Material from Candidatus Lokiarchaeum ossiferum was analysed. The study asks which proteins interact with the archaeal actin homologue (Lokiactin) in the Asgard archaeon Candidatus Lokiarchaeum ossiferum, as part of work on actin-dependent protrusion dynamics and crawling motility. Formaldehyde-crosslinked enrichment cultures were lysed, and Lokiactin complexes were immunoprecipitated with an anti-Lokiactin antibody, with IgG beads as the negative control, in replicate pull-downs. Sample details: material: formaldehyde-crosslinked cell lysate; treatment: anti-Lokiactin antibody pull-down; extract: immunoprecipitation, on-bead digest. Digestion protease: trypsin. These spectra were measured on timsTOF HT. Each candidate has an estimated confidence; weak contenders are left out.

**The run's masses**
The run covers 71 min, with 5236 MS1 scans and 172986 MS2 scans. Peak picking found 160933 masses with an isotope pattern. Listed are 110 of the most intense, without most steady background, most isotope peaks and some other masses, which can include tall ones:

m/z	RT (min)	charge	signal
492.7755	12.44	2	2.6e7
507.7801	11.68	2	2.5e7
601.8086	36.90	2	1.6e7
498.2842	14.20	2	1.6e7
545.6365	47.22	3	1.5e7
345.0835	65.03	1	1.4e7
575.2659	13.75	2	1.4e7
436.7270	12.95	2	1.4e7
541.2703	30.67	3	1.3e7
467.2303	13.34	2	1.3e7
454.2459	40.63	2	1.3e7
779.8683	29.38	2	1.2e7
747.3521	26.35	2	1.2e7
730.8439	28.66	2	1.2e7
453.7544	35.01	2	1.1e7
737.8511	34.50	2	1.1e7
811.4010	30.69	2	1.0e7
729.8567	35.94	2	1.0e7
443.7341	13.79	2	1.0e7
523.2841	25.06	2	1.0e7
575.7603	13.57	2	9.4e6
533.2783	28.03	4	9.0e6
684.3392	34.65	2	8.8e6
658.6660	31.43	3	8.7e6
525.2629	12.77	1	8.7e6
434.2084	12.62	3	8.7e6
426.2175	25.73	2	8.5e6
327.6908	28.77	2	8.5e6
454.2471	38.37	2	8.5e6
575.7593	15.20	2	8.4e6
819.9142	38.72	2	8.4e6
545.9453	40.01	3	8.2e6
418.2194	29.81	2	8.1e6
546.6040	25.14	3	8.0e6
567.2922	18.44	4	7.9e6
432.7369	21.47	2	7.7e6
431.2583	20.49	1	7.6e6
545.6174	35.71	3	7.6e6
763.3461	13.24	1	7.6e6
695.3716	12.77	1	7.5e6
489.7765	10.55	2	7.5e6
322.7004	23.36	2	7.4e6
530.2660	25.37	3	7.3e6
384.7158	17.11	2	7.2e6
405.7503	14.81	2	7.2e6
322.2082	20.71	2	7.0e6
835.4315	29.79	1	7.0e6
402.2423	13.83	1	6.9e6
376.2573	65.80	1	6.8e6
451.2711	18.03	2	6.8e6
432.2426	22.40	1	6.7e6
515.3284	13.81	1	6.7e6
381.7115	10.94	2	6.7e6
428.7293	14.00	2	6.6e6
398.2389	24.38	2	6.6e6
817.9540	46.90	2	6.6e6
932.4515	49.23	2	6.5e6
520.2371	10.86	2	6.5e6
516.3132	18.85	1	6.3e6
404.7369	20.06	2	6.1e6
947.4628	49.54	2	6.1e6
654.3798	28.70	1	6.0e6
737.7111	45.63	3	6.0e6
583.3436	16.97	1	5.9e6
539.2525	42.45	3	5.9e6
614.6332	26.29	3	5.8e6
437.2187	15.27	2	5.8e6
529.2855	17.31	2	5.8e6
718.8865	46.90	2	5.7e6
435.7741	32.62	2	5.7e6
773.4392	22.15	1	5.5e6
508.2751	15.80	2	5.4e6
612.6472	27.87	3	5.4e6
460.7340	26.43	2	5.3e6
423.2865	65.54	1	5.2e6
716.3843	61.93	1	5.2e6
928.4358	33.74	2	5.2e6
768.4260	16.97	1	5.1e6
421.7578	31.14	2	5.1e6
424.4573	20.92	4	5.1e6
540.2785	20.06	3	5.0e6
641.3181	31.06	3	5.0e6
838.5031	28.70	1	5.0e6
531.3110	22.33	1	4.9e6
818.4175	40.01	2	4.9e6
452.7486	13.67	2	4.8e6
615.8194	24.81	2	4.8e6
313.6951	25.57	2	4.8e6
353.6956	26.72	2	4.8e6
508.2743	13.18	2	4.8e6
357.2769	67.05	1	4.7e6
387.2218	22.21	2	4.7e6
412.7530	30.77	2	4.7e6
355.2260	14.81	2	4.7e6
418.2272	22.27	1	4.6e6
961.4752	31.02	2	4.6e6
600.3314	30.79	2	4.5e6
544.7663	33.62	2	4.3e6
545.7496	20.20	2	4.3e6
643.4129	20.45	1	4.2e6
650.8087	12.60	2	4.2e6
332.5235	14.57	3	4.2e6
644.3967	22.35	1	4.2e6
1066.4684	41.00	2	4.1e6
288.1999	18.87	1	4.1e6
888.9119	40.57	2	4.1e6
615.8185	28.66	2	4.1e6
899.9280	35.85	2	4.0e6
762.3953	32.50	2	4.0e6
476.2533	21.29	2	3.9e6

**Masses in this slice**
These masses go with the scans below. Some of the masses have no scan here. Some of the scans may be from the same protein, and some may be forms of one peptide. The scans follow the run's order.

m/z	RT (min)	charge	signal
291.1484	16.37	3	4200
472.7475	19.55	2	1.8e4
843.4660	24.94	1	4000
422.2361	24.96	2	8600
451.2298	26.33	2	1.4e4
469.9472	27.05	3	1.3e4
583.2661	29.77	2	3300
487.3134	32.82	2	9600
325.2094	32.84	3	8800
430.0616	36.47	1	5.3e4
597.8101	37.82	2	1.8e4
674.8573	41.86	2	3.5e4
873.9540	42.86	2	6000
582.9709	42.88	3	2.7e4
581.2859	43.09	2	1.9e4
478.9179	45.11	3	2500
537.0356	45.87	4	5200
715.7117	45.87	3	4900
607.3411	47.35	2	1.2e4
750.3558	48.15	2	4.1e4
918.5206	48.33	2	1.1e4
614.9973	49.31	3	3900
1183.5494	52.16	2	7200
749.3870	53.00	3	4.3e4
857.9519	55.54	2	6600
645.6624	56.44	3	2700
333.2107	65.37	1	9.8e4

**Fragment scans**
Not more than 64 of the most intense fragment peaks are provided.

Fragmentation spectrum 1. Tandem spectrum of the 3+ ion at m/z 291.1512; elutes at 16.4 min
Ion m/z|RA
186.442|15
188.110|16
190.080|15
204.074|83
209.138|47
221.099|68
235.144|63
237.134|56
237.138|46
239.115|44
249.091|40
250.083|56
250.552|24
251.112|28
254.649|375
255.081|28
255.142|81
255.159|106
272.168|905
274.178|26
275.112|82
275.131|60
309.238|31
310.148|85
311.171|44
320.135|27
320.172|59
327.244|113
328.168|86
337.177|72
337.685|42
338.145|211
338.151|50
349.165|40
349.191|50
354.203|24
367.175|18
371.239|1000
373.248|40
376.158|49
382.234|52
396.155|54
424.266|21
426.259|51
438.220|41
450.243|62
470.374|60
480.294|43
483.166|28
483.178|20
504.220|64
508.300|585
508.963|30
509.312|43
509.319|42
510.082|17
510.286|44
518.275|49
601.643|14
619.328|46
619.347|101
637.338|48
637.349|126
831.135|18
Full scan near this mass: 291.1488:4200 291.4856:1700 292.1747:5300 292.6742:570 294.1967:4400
Assigned peaks: 209.138 [HV-CO internal], 237.134 [HV internal], 251.112 [b4 2+], 254.649 [y4 2+], 255.142 [y2-NH3], 272.168 [y2], 320.135 [AEH-H2O internal], 338.145 [AEH internal], 349.165 [b6 2+], 371.239 [y3], 508.300 [y4], 619.328 [y5-H2O], 637.338 [y5]
Proposed sequence: YAEHVPR
How sure: 98%

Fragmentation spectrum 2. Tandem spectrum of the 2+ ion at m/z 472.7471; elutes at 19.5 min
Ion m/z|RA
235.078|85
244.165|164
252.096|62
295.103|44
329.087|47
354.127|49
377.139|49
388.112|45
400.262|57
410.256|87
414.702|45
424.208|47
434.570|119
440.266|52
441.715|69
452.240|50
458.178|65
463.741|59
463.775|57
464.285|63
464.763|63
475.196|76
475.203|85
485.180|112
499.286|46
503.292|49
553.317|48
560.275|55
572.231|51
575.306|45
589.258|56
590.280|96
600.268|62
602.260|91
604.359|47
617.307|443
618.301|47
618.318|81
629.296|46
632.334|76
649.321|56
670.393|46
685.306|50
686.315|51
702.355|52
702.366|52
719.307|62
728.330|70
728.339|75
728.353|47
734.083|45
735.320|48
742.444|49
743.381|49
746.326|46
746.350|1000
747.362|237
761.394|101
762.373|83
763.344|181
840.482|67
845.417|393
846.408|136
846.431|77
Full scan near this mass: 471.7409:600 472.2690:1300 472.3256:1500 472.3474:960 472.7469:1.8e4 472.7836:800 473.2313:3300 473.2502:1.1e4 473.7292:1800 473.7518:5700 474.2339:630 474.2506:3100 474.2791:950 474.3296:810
Assigned peaks: 244.165 [y2], 414.702 [y8-NH3 2+], 463.741 [precursor-H2O 2+], 602.260 [b6], 617.307 [y6], 728.339 [y7-H2O], 746.350 [y7], 845.417 [y8]
Proposed sequence: VVEGC(+57.02)GVPK
How sure: 99%

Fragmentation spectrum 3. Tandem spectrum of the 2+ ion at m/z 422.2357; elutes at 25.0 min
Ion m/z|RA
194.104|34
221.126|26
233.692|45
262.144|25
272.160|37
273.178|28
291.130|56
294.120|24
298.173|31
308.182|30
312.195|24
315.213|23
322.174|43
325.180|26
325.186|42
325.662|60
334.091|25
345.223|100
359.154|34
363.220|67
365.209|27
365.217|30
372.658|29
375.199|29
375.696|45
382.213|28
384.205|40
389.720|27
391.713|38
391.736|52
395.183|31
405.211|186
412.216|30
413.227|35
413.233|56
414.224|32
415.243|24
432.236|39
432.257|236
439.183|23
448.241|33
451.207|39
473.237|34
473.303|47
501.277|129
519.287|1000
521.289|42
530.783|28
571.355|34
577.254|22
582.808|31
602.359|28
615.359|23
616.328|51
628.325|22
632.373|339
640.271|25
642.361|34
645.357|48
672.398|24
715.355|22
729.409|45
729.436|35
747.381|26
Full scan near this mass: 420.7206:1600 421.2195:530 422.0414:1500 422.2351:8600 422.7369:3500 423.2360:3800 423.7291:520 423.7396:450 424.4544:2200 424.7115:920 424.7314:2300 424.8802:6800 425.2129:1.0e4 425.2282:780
Assigned peaks: 308.182 [y6-NH3 2+], 325.186 [b3], 345.223 [y3], 365.217 [y7 2+], 412.216 [b4], 413.233 [precursor-H2O 2+], 432.257 [y4], 501.277 [y5-H2O], 519.287 [y5], 632.373 [y6], 729.436 [y7]
Proposed sequence: NPLSSAVR
How sure: 95%

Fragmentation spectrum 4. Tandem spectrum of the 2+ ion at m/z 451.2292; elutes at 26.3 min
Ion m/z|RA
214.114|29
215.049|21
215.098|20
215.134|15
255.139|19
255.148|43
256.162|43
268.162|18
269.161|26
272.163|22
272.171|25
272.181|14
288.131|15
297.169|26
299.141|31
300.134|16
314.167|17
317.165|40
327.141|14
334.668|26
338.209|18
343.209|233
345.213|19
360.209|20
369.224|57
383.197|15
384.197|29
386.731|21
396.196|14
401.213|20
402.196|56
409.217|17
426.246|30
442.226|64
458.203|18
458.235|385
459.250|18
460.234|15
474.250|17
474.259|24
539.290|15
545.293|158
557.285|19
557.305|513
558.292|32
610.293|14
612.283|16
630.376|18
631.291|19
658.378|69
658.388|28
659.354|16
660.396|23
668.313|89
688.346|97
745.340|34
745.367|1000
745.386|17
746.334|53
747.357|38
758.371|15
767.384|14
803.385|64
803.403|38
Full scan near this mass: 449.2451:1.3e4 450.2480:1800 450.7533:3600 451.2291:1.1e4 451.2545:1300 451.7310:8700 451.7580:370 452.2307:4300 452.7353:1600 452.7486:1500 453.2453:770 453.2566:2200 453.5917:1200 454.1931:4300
Assigned peaks: 255.148 [y2-NH3], 272.171 [y2], 343.209 [y3], 442.226 [precursor-H2O 2+], 458.235 [y4], 539.290 [y5-H2O], 557.305 [y5], 612.283 [b7-H2O], 688.346 [y6], 745.367 [y7]
Proposed sequence: GVGMVDAPR
How sure: 99%

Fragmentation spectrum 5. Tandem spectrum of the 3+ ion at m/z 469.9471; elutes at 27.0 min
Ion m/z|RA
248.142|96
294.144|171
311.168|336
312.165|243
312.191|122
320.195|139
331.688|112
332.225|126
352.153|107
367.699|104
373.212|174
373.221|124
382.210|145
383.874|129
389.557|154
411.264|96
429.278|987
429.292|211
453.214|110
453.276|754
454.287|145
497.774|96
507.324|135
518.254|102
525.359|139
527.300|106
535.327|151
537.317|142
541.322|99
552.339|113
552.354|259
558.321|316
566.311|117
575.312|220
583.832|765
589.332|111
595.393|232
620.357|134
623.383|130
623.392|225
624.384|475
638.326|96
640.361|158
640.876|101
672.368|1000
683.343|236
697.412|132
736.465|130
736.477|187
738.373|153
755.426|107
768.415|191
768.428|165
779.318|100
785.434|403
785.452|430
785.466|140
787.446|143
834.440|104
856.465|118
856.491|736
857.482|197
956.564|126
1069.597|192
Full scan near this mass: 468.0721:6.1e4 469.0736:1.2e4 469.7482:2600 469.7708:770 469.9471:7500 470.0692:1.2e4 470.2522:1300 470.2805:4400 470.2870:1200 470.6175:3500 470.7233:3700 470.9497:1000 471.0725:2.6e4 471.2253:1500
Assigned peaks: 311.168 [PNV internal], 312.191 [b6 2+], 332.225 [y3], 389.557 [y11 3+], 429.278 [y4], 453.276 [b4], 535.327 [b5-NH3], 552.354 [b5], 558.321 [y5], 575.312 [y11-NH3 2+], 583.832 [y11 2+], 595.393 [a6], 623.383 [b6], 640.361 [y12 2+], 672.368 [y6], 736.477 [b7], 768.428 [y7-NH3], 785.452 [y7], 856.491 [y8], 1069.597 [y10]
Proposed sequence: KIPNVALNEPGKK
How sure: 99%

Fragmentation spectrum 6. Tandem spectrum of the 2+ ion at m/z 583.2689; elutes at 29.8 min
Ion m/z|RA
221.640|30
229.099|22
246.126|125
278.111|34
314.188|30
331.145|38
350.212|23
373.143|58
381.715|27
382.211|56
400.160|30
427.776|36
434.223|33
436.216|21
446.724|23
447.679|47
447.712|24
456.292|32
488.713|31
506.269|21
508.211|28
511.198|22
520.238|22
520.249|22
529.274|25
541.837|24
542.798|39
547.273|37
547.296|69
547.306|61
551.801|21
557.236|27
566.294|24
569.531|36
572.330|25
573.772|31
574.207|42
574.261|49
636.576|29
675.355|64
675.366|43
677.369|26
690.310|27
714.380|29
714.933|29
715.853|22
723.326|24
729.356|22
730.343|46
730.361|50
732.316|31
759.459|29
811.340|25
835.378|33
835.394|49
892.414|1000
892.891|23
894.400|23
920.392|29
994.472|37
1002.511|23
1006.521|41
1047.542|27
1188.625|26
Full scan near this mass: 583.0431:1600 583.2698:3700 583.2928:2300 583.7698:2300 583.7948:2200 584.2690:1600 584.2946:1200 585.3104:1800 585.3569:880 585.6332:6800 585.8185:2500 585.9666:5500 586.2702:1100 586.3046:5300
Assigned peaks: 246.126 [a2], 331.145 [b3], 434.223 [y3], 547.306 [y4], 574.261 [precursor-H2O 2+], 675.366 [y5], 732.316 [b6], 835.394 [y6], 892.414 [y7]
Proposed sequence: C(+57.02)IGC(+57.02)QIC(+57.02)VR
How sure: 99%

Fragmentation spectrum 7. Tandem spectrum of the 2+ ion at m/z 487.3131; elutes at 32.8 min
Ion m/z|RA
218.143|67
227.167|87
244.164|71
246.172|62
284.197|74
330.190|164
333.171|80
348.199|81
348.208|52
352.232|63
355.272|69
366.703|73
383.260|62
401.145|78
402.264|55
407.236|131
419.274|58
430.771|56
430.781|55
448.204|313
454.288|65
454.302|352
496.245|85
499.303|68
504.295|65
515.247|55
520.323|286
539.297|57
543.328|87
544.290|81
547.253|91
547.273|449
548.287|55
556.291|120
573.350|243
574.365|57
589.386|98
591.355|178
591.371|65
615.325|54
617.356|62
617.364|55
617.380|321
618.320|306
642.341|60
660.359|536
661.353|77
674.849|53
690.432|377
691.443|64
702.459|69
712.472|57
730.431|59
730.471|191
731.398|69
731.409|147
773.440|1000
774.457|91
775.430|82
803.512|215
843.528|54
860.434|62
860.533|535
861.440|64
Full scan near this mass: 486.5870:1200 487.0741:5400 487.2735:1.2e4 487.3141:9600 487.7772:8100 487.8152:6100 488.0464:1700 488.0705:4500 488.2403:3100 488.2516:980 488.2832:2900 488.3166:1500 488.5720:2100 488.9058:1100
Assigned peaks: 244.164 [y2], 284.197 [b3], 355.272 [a4], 383.260 [b4], 402.264 [y7 2+], 407.236 [GLVH internal], 430.771 [y8 2+], 454.302 [y4], 520.323 [b5], 591.355 [y5], 617.380 [b6], 690.432 [y6], 730.471 [b7], 803.512 [y7], 860.533 [y8]
Proposed sequence: LGLVHPLPK
How sure: 99%

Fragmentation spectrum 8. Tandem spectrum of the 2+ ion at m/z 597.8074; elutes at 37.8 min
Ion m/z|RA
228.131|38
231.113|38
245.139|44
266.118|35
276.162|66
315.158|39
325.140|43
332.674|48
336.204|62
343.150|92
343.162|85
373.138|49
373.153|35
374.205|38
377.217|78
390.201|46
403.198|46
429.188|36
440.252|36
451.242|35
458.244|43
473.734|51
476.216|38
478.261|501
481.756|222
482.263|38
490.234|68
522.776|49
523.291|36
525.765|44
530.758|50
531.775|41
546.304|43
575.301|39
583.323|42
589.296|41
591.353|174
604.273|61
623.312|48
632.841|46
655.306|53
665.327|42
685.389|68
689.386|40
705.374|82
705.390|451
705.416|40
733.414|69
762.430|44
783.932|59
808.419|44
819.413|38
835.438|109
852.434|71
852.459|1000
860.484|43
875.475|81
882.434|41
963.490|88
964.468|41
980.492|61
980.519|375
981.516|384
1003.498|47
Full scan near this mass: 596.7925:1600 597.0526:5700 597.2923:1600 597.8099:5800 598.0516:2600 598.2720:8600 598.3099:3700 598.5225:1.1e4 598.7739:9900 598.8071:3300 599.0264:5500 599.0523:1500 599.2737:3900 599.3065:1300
Assigned peaks: 276.162 [y2], 343.162 [b3], 377.217 [y3], 478.261 [y4], 481.756 [y8-H2O 2+], 490.234 [b4], 531.775 [y9-NH3 2+], 589.296 [precursor-NH3 2+], 591.353 [y5], 604.273 [b5], 705.390 [y6], 835.438 [y7-NH3], 852.459 [y7], 963.490 [y8-NH3], 980.519 [y8], 981.516 [y8 isotope]
Proposed sequence: DVQFNITTTR
How sure: 99%

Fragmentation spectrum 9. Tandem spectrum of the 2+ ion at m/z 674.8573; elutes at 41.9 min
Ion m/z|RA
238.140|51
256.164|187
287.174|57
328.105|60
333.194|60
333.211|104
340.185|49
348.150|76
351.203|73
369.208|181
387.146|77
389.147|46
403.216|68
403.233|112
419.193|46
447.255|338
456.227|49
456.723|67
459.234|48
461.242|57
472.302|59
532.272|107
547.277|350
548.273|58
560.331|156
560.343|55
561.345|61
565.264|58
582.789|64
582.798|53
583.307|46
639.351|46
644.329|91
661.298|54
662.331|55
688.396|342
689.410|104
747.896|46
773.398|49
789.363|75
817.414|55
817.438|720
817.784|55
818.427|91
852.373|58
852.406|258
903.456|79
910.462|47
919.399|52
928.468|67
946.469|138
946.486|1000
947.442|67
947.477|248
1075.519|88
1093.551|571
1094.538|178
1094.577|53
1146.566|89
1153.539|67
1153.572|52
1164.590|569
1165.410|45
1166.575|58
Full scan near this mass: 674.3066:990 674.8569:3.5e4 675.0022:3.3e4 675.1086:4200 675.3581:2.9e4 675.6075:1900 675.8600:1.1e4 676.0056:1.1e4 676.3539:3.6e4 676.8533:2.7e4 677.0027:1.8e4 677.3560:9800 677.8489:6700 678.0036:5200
Assigned peaks: 256.164 [b3], 333.211 [y3], 403.233 [b4], 447.255 [y4], 532.272 [b5], 547.277 [y9 2+], 560.343 [y5], 582.798 [y10 2+], 639.351 [y11 2+], 688.396 [y6], 789.363 [b7], 817.438 [y7], 928.468 [y8-H2O], 946.486 [y8], 1093.551 [y9], 1146.566 [y10-H2O], 1164.590 [y10]
Proposed sequence: ALAFEEQINSVK
How sure: 99%

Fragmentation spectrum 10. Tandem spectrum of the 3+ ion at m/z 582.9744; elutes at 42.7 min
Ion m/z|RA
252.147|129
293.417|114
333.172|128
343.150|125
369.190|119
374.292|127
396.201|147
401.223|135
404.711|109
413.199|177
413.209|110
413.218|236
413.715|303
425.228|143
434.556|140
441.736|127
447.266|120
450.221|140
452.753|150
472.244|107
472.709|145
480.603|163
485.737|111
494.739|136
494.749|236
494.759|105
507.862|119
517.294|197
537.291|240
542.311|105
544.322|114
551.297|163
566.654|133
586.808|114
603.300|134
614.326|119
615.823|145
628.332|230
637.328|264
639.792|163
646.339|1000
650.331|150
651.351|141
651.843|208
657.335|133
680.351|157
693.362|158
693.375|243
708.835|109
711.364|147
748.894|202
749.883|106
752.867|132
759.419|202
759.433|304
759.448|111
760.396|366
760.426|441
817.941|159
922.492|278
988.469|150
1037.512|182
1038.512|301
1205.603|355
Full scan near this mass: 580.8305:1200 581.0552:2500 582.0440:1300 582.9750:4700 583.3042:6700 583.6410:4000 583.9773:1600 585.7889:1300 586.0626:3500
Assigned peaks: 333.172 [y3], 396.201 [b3-H2O], 413.218 [b7 2+], 485.737 [b8-H2O 2+], 494.749 [b8 2+], 517.294 [y5], 542.311 [b4], 551.297 [b9 2+], 603.300 [y11 2+], 615.823 [b10 2+], 628.332 [y6-H2O], 646.339 [y6], 693.375 [b6-NH3], 748.894 [y13 2+], 759.419 [y7], 922.492 [y8], 988.469 [b8], 1037.512 [y9], 1205.603 [y11]
Proposed sequence: HIYKPADYLEAIGEK
How sure: 99%

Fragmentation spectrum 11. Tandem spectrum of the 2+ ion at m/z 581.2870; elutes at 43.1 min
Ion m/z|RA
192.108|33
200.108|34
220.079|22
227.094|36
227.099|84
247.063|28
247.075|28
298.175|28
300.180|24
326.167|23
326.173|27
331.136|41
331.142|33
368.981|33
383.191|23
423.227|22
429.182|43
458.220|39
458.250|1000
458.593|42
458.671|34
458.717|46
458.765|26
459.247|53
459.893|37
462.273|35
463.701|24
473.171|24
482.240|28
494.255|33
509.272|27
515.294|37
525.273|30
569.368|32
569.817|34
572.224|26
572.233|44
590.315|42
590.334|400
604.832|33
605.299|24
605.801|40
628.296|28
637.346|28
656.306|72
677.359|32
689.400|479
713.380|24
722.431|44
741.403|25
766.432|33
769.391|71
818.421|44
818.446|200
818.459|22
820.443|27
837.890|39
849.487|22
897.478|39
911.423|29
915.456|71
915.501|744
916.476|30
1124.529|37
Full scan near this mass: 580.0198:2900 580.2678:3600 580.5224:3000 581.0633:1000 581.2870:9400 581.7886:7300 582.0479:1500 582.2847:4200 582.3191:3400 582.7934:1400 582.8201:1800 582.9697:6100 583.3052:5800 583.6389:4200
Assigned peaks: 247.075 [b2], 326.173 [PEV internal], 331.142 [GAMA internal], 383.191 [PEVG internal], 458.250 [y9 2+], 462.273 [y4], 473.171 [b4], 572.233 [b5], 590.334 [y6], 689.400 [y7], 818.446 [y8], 897.478 [y9-H2O], 915.501 [y9]
Proposed sequence: DMPEVGAMALK
How sure: 99%

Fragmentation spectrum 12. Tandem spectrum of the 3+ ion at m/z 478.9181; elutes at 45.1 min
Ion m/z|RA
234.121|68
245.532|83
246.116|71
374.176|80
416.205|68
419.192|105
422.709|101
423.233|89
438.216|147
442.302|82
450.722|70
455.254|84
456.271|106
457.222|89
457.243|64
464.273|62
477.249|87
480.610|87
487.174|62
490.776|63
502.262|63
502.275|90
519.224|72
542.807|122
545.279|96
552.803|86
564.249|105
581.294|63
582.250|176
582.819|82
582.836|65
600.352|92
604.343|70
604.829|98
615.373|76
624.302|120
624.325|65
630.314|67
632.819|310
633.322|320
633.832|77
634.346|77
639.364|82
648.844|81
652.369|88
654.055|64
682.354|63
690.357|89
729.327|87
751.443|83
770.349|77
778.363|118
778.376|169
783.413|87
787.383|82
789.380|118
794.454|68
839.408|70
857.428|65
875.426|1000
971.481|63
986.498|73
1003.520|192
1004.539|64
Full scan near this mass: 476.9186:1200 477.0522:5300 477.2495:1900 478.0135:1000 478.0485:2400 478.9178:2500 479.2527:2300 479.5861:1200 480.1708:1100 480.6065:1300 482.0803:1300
Assigned peaks: 419.192 [PSFS internal], 438.216 [y7 2+], 457.243 [y3], 502.262 [y8 2+], 582.250 [PSFSY internal], 624.302 [y10-NH3 2+], 632.819 [y10 2+], 633.322 [y10 2+ isotope], 639.364 [b6-H2O], 682.354 [y11 2+], 778.376 [y6], 875.426 [y7], 986.498 [y8-NH3], 1003.520 [y8]
Proposed sequence: AVNFKPSFSYFK
How sure: 99%

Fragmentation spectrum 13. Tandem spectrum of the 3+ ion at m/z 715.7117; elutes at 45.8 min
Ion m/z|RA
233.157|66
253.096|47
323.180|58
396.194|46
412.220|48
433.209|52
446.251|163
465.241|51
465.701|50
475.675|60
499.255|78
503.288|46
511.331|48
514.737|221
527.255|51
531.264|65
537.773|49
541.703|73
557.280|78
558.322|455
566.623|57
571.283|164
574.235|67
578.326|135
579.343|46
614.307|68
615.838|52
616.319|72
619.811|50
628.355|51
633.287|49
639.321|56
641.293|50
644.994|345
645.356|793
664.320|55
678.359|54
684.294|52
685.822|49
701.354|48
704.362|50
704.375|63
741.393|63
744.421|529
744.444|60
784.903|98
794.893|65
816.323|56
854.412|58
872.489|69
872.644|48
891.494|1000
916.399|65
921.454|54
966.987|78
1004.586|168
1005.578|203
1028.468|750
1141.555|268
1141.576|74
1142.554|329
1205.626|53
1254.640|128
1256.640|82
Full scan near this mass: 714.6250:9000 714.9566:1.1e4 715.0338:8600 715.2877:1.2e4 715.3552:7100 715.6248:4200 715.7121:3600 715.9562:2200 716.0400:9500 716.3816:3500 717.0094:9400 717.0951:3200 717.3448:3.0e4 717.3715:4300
Assigned peaks: 323.180 [y6 2+], 412.220 [PEGK internal], 446.251 [y8 2+], 465.241 [b4], 514.737 [b9 2+], 558.322 [y5], 571.283 [b10 2+], 578.326 [b5], 644.994 [y17 3+], 645.356 [y6], 701.354 [b12 2+], 741.393 [b6], 744.421 [y7], 891.494 [y8], 966.987 [y17 2+], 1004.586 [y9], 1028.468 [b9], 1141.555 [b10], 1142.554 [b10 isotope], 1254.640 [b11]
Proposed sequence: IVHDIYDGDIIFVSPEGKK
How sure: 99%

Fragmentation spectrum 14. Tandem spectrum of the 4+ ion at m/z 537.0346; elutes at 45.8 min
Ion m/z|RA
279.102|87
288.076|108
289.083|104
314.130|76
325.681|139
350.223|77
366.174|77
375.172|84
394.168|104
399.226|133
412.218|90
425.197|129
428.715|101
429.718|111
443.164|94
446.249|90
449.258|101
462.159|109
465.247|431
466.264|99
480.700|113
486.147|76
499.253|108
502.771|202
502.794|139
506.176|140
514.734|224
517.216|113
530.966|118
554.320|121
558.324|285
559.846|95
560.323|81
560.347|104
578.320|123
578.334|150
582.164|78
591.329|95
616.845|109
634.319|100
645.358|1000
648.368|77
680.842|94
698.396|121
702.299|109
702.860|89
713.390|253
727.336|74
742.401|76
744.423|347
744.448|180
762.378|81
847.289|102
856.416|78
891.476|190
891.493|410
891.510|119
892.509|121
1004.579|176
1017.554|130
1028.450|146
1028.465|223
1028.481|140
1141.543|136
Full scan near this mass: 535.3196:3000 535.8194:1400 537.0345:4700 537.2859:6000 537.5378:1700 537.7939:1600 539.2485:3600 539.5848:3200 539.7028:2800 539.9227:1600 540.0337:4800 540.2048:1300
Same neutral mass as scan 13, in a different charge state and at about the same time. Recurring here: that scan's b9 2+, b10, y5, y6, y7, y8, y8 2+ and y9.
Assigned peaks: 350.223 [b3], 366.174 [HDI internal], 399.226 [GDII internal], 412.218 [PEGK internal], 428.715 [b7 2+], 446.249 [y8 2+], 465.247 [b4], 502.794 [y9 2+], 514.734 [b9 2+], 558.324 [y5], 560.323 [b5-H2O], 578.334 [b5], 616.845 [y11 2+], 645.358 [y6], 702.860 [y13 2+], 744.423 [y7], 856.416 [b7], 891.493 [y8], 1004.579 [y9], 1028.465 [b9], 1141.543 [b10]
Proposed sequence: IVHDIYDGDIIFVSPEGKK
How sure: 99%

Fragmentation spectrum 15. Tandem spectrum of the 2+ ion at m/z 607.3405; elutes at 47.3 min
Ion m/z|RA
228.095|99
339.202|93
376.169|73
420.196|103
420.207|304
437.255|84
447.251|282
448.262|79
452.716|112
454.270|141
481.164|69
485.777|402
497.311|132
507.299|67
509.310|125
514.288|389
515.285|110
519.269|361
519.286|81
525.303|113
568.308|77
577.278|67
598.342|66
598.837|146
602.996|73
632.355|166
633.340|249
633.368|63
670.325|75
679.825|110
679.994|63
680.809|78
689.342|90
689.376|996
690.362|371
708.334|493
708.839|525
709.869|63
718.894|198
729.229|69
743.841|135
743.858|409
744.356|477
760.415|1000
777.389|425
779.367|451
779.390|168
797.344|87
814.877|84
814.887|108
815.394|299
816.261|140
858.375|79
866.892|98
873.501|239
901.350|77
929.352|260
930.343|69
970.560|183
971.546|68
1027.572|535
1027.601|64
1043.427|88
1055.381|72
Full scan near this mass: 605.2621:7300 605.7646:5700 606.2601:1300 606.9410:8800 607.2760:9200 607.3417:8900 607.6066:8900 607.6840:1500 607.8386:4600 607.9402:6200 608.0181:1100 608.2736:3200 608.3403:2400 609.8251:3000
Assigned peaks: 339.202 [GPIA internal], 420.207 [y4], 437.255 [y9 2+], 454.270 [b5], 485.777 [y10 2+], 497.311 [a6], 507.299 [b6-H2O], 514.288 [y11 2+], 519.269 [y5], 525.303 [b6], 598.342 [precursor-H2O 2+], 598.837 [precursor-NH3 2+], 632.355 [y6], 689.376 [y7], 760.415 [y8], 873.501 [y9], 970.560 [y10], 1027.572 [y11]
Proposed sequence: SVGPIAGIVGGMR
How sure: 99%

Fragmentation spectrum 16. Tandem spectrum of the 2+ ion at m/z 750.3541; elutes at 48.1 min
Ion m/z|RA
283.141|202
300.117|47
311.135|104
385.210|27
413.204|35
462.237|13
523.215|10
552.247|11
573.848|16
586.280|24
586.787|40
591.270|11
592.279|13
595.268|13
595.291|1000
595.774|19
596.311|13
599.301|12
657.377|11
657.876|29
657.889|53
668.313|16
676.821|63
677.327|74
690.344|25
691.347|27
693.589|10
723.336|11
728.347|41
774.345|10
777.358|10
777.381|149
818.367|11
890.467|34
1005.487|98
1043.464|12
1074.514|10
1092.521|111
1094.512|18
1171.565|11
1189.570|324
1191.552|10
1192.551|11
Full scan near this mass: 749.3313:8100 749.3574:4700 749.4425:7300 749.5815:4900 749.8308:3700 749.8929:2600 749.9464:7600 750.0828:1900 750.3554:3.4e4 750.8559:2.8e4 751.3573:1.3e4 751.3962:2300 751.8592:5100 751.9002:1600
Assigned peaks: 283.141 [a2], 300.117 [PSD internal], 311.135 [b2], 413.204 [PSDI internal], 462.237 [y3], 586.280 [y10-H2O 2+], 591.270 [y4], 595.291 [y10 2+], 599.301 [PSDISV internal], 668.313 [y11-NH3 2+], 676.821 [y11 2+], 677.327 [y11 2+ isotope], 690.344 [y5], 723.336 [b6], 777.381 [y6], 890.467 [y7], 1005.487 [y8], 1074.514 [y9-H2O], 1092.521 [y9], 1171.565 [y10-H2O], 1189.570 [y10]
Proposed sequence: FYPSDISVEWEK
How sure: 99%

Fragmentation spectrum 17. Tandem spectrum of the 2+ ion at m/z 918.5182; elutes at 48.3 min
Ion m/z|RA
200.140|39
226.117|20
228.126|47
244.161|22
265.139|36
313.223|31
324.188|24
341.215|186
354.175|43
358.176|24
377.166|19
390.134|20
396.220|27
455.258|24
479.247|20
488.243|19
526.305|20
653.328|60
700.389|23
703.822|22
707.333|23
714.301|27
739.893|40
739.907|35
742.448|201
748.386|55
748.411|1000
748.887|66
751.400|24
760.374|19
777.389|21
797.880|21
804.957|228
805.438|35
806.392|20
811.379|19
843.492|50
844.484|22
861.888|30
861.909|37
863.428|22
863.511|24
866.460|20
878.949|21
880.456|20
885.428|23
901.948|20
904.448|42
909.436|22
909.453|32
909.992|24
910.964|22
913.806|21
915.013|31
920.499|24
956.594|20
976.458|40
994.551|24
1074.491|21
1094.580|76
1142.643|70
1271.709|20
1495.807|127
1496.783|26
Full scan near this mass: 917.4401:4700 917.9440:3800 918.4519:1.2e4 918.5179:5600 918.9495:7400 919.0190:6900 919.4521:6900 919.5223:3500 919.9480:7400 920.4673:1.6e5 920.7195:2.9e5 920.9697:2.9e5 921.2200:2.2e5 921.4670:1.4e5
Assigned peaks: 200.140 [a2], 226.117 [PQ internal], 313.223 [a3], 324.188 [b3-NH3], 341.215 [b3], 354.175 [PQQ internal], 653.328 [PQQGEL internal], 739.893 [y14-NH3 2+], 742.448 [y7], 748.411 [y14 2+], 751.400 [b7], 804.957 [y15 2+], 843.492 [y8], 863.428 [b8-NH3], 880.456 [b8], 909.992 [precursor-NH3 2+], 956.594 [y9], 1094.580 [b10], 1142.643 [y11], 1495.807 [y14]
Proposed sequence: NIIPQQGELTPGTLNIK
How sure: 90%

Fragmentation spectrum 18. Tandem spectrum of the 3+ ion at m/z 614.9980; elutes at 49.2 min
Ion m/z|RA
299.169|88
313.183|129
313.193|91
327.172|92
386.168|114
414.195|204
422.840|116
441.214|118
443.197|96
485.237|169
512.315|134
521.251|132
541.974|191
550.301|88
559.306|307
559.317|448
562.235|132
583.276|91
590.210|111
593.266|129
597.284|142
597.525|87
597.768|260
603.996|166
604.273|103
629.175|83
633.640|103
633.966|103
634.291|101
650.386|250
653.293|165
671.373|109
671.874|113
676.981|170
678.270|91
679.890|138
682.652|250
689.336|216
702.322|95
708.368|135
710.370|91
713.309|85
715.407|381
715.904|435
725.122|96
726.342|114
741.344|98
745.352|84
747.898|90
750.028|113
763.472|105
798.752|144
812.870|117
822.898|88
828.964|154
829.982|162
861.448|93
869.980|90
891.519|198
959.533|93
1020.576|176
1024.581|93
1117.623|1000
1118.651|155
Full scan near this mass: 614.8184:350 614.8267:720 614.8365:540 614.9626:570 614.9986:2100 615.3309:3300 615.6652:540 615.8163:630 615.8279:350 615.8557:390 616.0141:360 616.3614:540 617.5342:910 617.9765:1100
Assigned peaks: 414.195 [b4], 485.237 [b5], 559.317 [y9 2+], 597.284 [PEQLE internal], 650.386 [y5], 671.373 [y11-NH3 2+], 671.874 [y11-NH3 2+ isotope], 679.890 [y11 2+], 708.368 [b7-H2O], 715.407 [y12 2+], 715.904 [y12 2+ isotope], 763.472 [y6], 828.964 [y14 2+], 891.519 [y7], 1020.576 [y8], 1117.623 [y9]
Proposed sequence: DANIAQIPEQLEFVKK
How sure: 99%

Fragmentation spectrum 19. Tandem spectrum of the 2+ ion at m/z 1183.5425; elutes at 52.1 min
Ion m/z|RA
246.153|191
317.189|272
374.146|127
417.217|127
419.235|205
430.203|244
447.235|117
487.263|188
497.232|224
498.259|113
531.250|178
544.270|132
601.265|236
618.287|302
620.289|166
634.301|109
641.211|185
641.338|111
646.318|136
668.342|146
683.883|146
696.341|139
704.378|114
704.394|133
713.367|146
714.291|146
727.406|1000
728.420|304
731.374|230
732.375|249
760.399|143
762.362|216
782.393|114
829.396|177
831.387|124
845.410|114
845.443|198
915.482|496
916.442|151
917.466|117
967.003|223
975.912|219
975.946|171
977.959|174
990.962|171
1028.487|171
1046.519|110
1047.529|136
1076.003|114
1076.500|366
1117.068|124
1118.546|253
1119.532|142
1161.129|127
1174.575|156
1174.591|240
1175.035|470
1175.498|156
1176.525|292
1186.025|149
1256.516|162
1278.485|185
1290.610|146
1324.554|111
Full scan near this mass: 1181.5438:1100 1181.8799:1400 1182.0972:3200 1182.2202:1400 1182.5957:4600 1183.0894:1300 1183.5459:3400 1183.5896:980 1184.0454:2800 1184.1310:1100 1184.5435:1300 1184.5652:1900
Assigned peaks: 246.153 [y2], 317.189 [y3], 601.265 [b6-NH3], 618.287 [b6], 713.367 [b7-H2O], 727.406 [y7], 731.374 [b7], 845.410 [b8], 915.482 [y9], 916.442 [b9], 975.946 [y18 2+], 1046.519 [y10], 1047.529 [y10 isotope], 1076.003 [y20 2+], 1076.500 [b10], 1175.035 [precursor-NH3 2+], 1290.610 [y12]
Proposed sequence: TNSLAMLNAC(+57.02)DEMSTPLAEAAR
How sure: 99%

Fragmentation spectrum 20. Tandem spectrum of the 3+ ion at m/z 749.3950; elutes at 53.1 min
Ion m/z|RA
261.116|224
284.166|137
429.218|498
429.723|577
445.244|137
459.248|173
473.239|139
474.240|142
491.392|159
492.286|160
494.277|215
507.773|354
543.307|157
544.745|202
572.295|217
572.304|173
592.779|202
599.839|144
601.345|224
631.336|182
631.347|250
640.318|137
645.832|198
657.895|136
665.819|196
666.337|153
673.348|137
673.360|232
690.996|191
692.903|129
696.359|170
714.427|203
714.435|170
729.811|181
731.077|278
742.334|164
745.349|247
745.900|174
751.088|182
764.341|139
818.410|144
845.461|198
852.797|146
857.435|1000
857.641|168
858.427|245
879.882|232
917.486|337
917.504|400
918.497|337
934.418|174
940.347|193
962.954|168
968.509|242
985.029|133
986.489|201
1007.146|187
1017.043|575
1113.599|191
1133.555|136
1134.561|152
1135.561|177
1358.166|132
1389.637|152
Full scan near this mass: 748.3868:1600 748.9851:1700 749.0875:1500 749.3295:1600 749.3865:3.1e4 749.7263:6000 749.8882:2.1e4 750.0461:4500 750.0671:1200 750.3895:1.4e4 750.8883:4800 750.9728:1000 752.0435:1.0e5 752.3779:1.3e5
Assigned peaks: 429.218 [y8 2+], 459.248 [b8 2+], 473.239 [PVFE internal], 507.773 [b9 2+], 572.304 [y5], 673.348 [y6], 818.410 [b7], 857.435 [y8], 917.486 [b8], 918.497 [b8 isotope], 986.489 [y9], 1113.599 [b10], 1133.555 [y10], 1134.561 [y10 isotope], 1135.561 [y10 2nd isotope]
Proposed sequence: YYGLHALVPVFEPSTPQEAK
How sure: 90%

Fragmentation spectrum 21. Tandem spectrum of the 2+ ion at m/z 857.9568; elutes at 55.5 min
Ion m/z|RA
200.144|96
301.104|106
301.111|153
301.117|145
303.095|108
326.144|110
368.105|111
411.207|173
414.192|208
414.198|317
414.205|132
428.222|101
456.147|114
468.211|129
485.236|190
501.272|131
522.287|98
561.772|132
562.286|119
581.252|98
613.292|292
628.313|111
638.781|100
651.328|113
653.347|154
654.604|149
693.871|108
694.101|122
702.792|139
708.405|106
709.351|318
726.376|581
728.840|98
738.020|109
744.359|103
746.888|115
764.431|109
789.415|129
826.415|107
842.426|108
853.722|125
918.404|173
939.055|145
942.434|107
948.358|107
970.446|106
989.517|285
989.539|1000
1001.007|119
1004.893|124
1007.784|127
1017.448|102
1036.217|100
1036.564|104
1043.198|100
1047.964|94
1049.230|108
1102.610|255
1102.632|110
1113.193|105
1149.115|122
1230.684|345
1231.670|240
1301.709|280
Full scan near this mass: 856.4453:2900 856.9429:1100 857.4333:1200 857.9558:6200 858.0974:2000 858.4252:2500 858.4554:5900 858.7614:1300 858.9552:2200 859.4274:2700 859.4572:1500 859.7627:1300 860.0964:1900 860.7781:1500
Against scan 18, the neutral mass is about 128.07 Da lighter. The peaks in common include scan 18's b4 and b5. Shifted by that mass: scan 18's y9 to 989.539 (y8 here).
Assigned peaks: 301.117 [b3], 414.198 [b4], 468.211 [b5-NH3], 485.236 [b5], 522.287 [y4], 613.292 [b6], 709.351 [b7-NH3], 726.376 [b7], 744.359 [PEQLEF internal], 989.539 [y8], 1102.610 [y9], 1230.684 [y10], 1301.709 [y11]
Proposed sequence: DANIAQIPEQLEFVK
How sure: 90%

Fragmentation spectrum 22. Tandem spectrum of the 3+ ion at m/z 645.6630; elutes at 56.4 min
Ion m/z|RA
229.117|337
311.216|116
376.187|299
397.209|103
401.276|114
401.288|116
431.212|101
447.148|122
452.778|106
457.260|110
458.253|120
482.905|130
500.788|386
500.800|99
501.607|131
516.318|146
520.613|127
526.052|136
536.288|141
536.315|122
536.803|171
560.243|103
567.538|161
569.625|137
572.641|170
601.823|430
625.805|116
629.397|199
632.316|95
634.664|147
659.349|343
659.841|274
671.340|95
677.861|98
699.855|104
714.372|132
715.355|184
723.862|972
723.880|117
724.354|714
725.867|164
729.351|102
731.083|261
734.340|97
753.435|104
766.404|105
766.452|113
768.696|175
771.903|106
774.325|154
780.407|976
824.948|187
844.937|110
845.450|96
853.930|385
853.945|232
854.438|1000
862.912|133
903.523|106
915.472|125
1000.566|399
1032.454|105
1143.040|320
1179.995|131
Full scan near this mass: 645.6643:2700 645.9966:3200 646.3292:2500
Assigned peaks: 229.117 [b2], 376.187 [b3], 401.288 [y3], 500.788 [y8 2+], 516.318 [y4], 536.315 [y9 2+], 569.625 [y14 3+], 601.823 [y10 2+], 629.397 [y5], 659.349 [y11 2+], 715.355 [y12-NH3 2+], 723.862 [y12 2+], 766.452 [y6], 771.903 [y13-NH3 2+], 780.407 [y13 2+], 844.937 [y14-H2O 2+], 853.930 [y14 2+], 903.523 [y7], 1000.566 [y8], 1032.454 [b9]
Proposed sequence: DLFLEDMAPHHLDLIR
How sure: 99%

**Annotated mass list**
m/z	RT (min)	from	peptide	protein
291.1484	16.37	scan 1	YAEHVPR	F420-non-reducing hydrogenase vhc subunit A (A0ABY6HPB6)
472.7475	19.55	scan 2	VVEGC(+57.02)GVPK	Indolepyruvate oxidoreductase subunit IorA (A0ABY6I2C8)
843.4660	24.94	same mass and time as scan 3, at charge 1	NPLSSAVR	F420-non-reducing hydrogenase vhc subunit A (A0ABY6HPB6)
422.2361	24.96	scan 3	NPLSSAVR	F420-non-reducing hydrogenase vhc subunit A (A0ABY6HPB6)
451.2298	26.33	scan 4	GVGMVDAPR	F420-non-reducing hydrogenase vhc subunit A (A0ABY6HPB6)
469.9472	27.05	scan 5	KIPNVALNEPGKK	Indolepyruvate oxidoreductase subunit IorA (A0ABY6I2C8)
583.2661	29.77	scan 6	C(+57.02)IGC(+57.02)QIC(+57.02)VR	Indolepyruvate oxidoreductase subunit IorA (A0ABY6I2C8)
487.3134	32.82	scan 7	LGLVHPLPK	Indolepyruvate oxidoreductase subunit IorA (A0ABY6I2C8)
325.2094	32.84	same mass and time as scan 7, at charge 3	LGLVHPLPK	Indolepyruvate oxidoreductase subunit IorA (A0ABY6I2C8)
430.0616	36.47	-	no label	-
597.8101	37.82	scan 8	DVQFNITTTR	F420-non-reducing hydrogenase vhc subunit A (A0ABY6HPB6)
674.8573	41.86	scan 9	ALAFEEQINSVK	Indolepyruvate oxidoreductase subunit IorA (A0ABY6I2C8)
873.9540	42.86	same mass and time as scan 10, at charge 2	HIYKPADYLEAIGEK	F420-non-reducing hydrogenase vhc subunit A (A0ABY6HPB6)
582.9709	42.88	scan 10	HIYKPADYLEAIGEK	F420-non-reducing hydrogenase vhc subunit A (A0ABY6HPB6)
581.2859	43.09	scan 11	DMPEVGAMALK	F420-non-reducing hydrogenase vhc subunit A (A0ABY6HPB6)
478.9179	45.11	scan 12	AVNFKPSFSYFK	Inositol 2-dehydrogenase/D-chiro-inositol 3-dehydrogenase (A0ABY6HSV7)
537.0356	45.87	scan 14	IVHDIYDGDIIFVSPEGKK	F420-non-reducing hydrogenase vhc subunit A (A0ABY6HPB6)
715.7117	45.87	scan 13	IVHDIYDGDIIFVSPEGKK	F420-non-reducing hydrogenase vhc subunit A (A0ABY6HPB6)
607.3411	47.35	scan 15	SVGPIAGIVGGMR	F420-non-reducing hydrogenase vhc subunit A (A0ABY6HPB6)
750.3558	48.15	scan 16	FYPSDISVEWEK	-
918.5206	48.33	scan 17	NIIPQQGELTPGTLNIK	Indolepyruvate oxidoreductase subunit IorA (A0ABY6I2C8)
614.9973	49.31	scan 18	DANIAQIPEQLEFVKK	F420-non-reducing hydrogenase vhc subunit A (A0ABY6HPB6)
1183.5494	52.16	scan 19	TNSLAMLNAC(+57.02)DEMSTPLAEAAR	F420-non-reducing hydrogenase vhc subunit A (A0ABY6HPB6)
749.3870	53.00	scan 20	YYGLHALVPVFEPSTPQEAK	Indolepyruvate oxidoreductase subunit IorA (A0ABY6I2C8)
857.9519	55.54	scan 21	DANIAQIPEQLEFVK	F420-non-reducing hydrogenase vhc subunit A (A0ABY6HPB6)
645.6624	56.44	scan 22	DLFLEDMAPHHLDLIR	Inositol 2-dehydrogenase/D-chiro-inositol 3-dehydrogenase (A0ABY6HSV7)
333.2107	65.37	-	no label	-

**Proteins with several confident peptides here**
- Scans 1, 3, 4, 8, 10, 11, 13, 14, 15, 18, 19 and 21: 11 peptides of F420-non-reducing hydrogenase vhc subunit A (NEF87_001639, A0ABY6HPB6). These scans cover residues 34-43, 53-59, 139-149, 165-201, 238-271, 295-316 and 378-386 of its 445 residues.
- Scans 2, 5, 6, 7, 9, 17 and 20: 7 peptides of Indolepyruvate oxidoreductase subunit IorA (NEF87_005012, A0ABY6I2C8). These scans cover residues 5-17, 137-156, 284-292, 321-332, 337-353, 516-524 and 585-593 of its 636 residues.
- Scans 12 and 22: 2 peptides of Inositol 2-dehydrogenase/D-chiro-inositol 3-dehydrogenase (NEF87_002885, A0ABY6HSV7). These scans cover residues 179-194 and 206-217 of its 370 residues.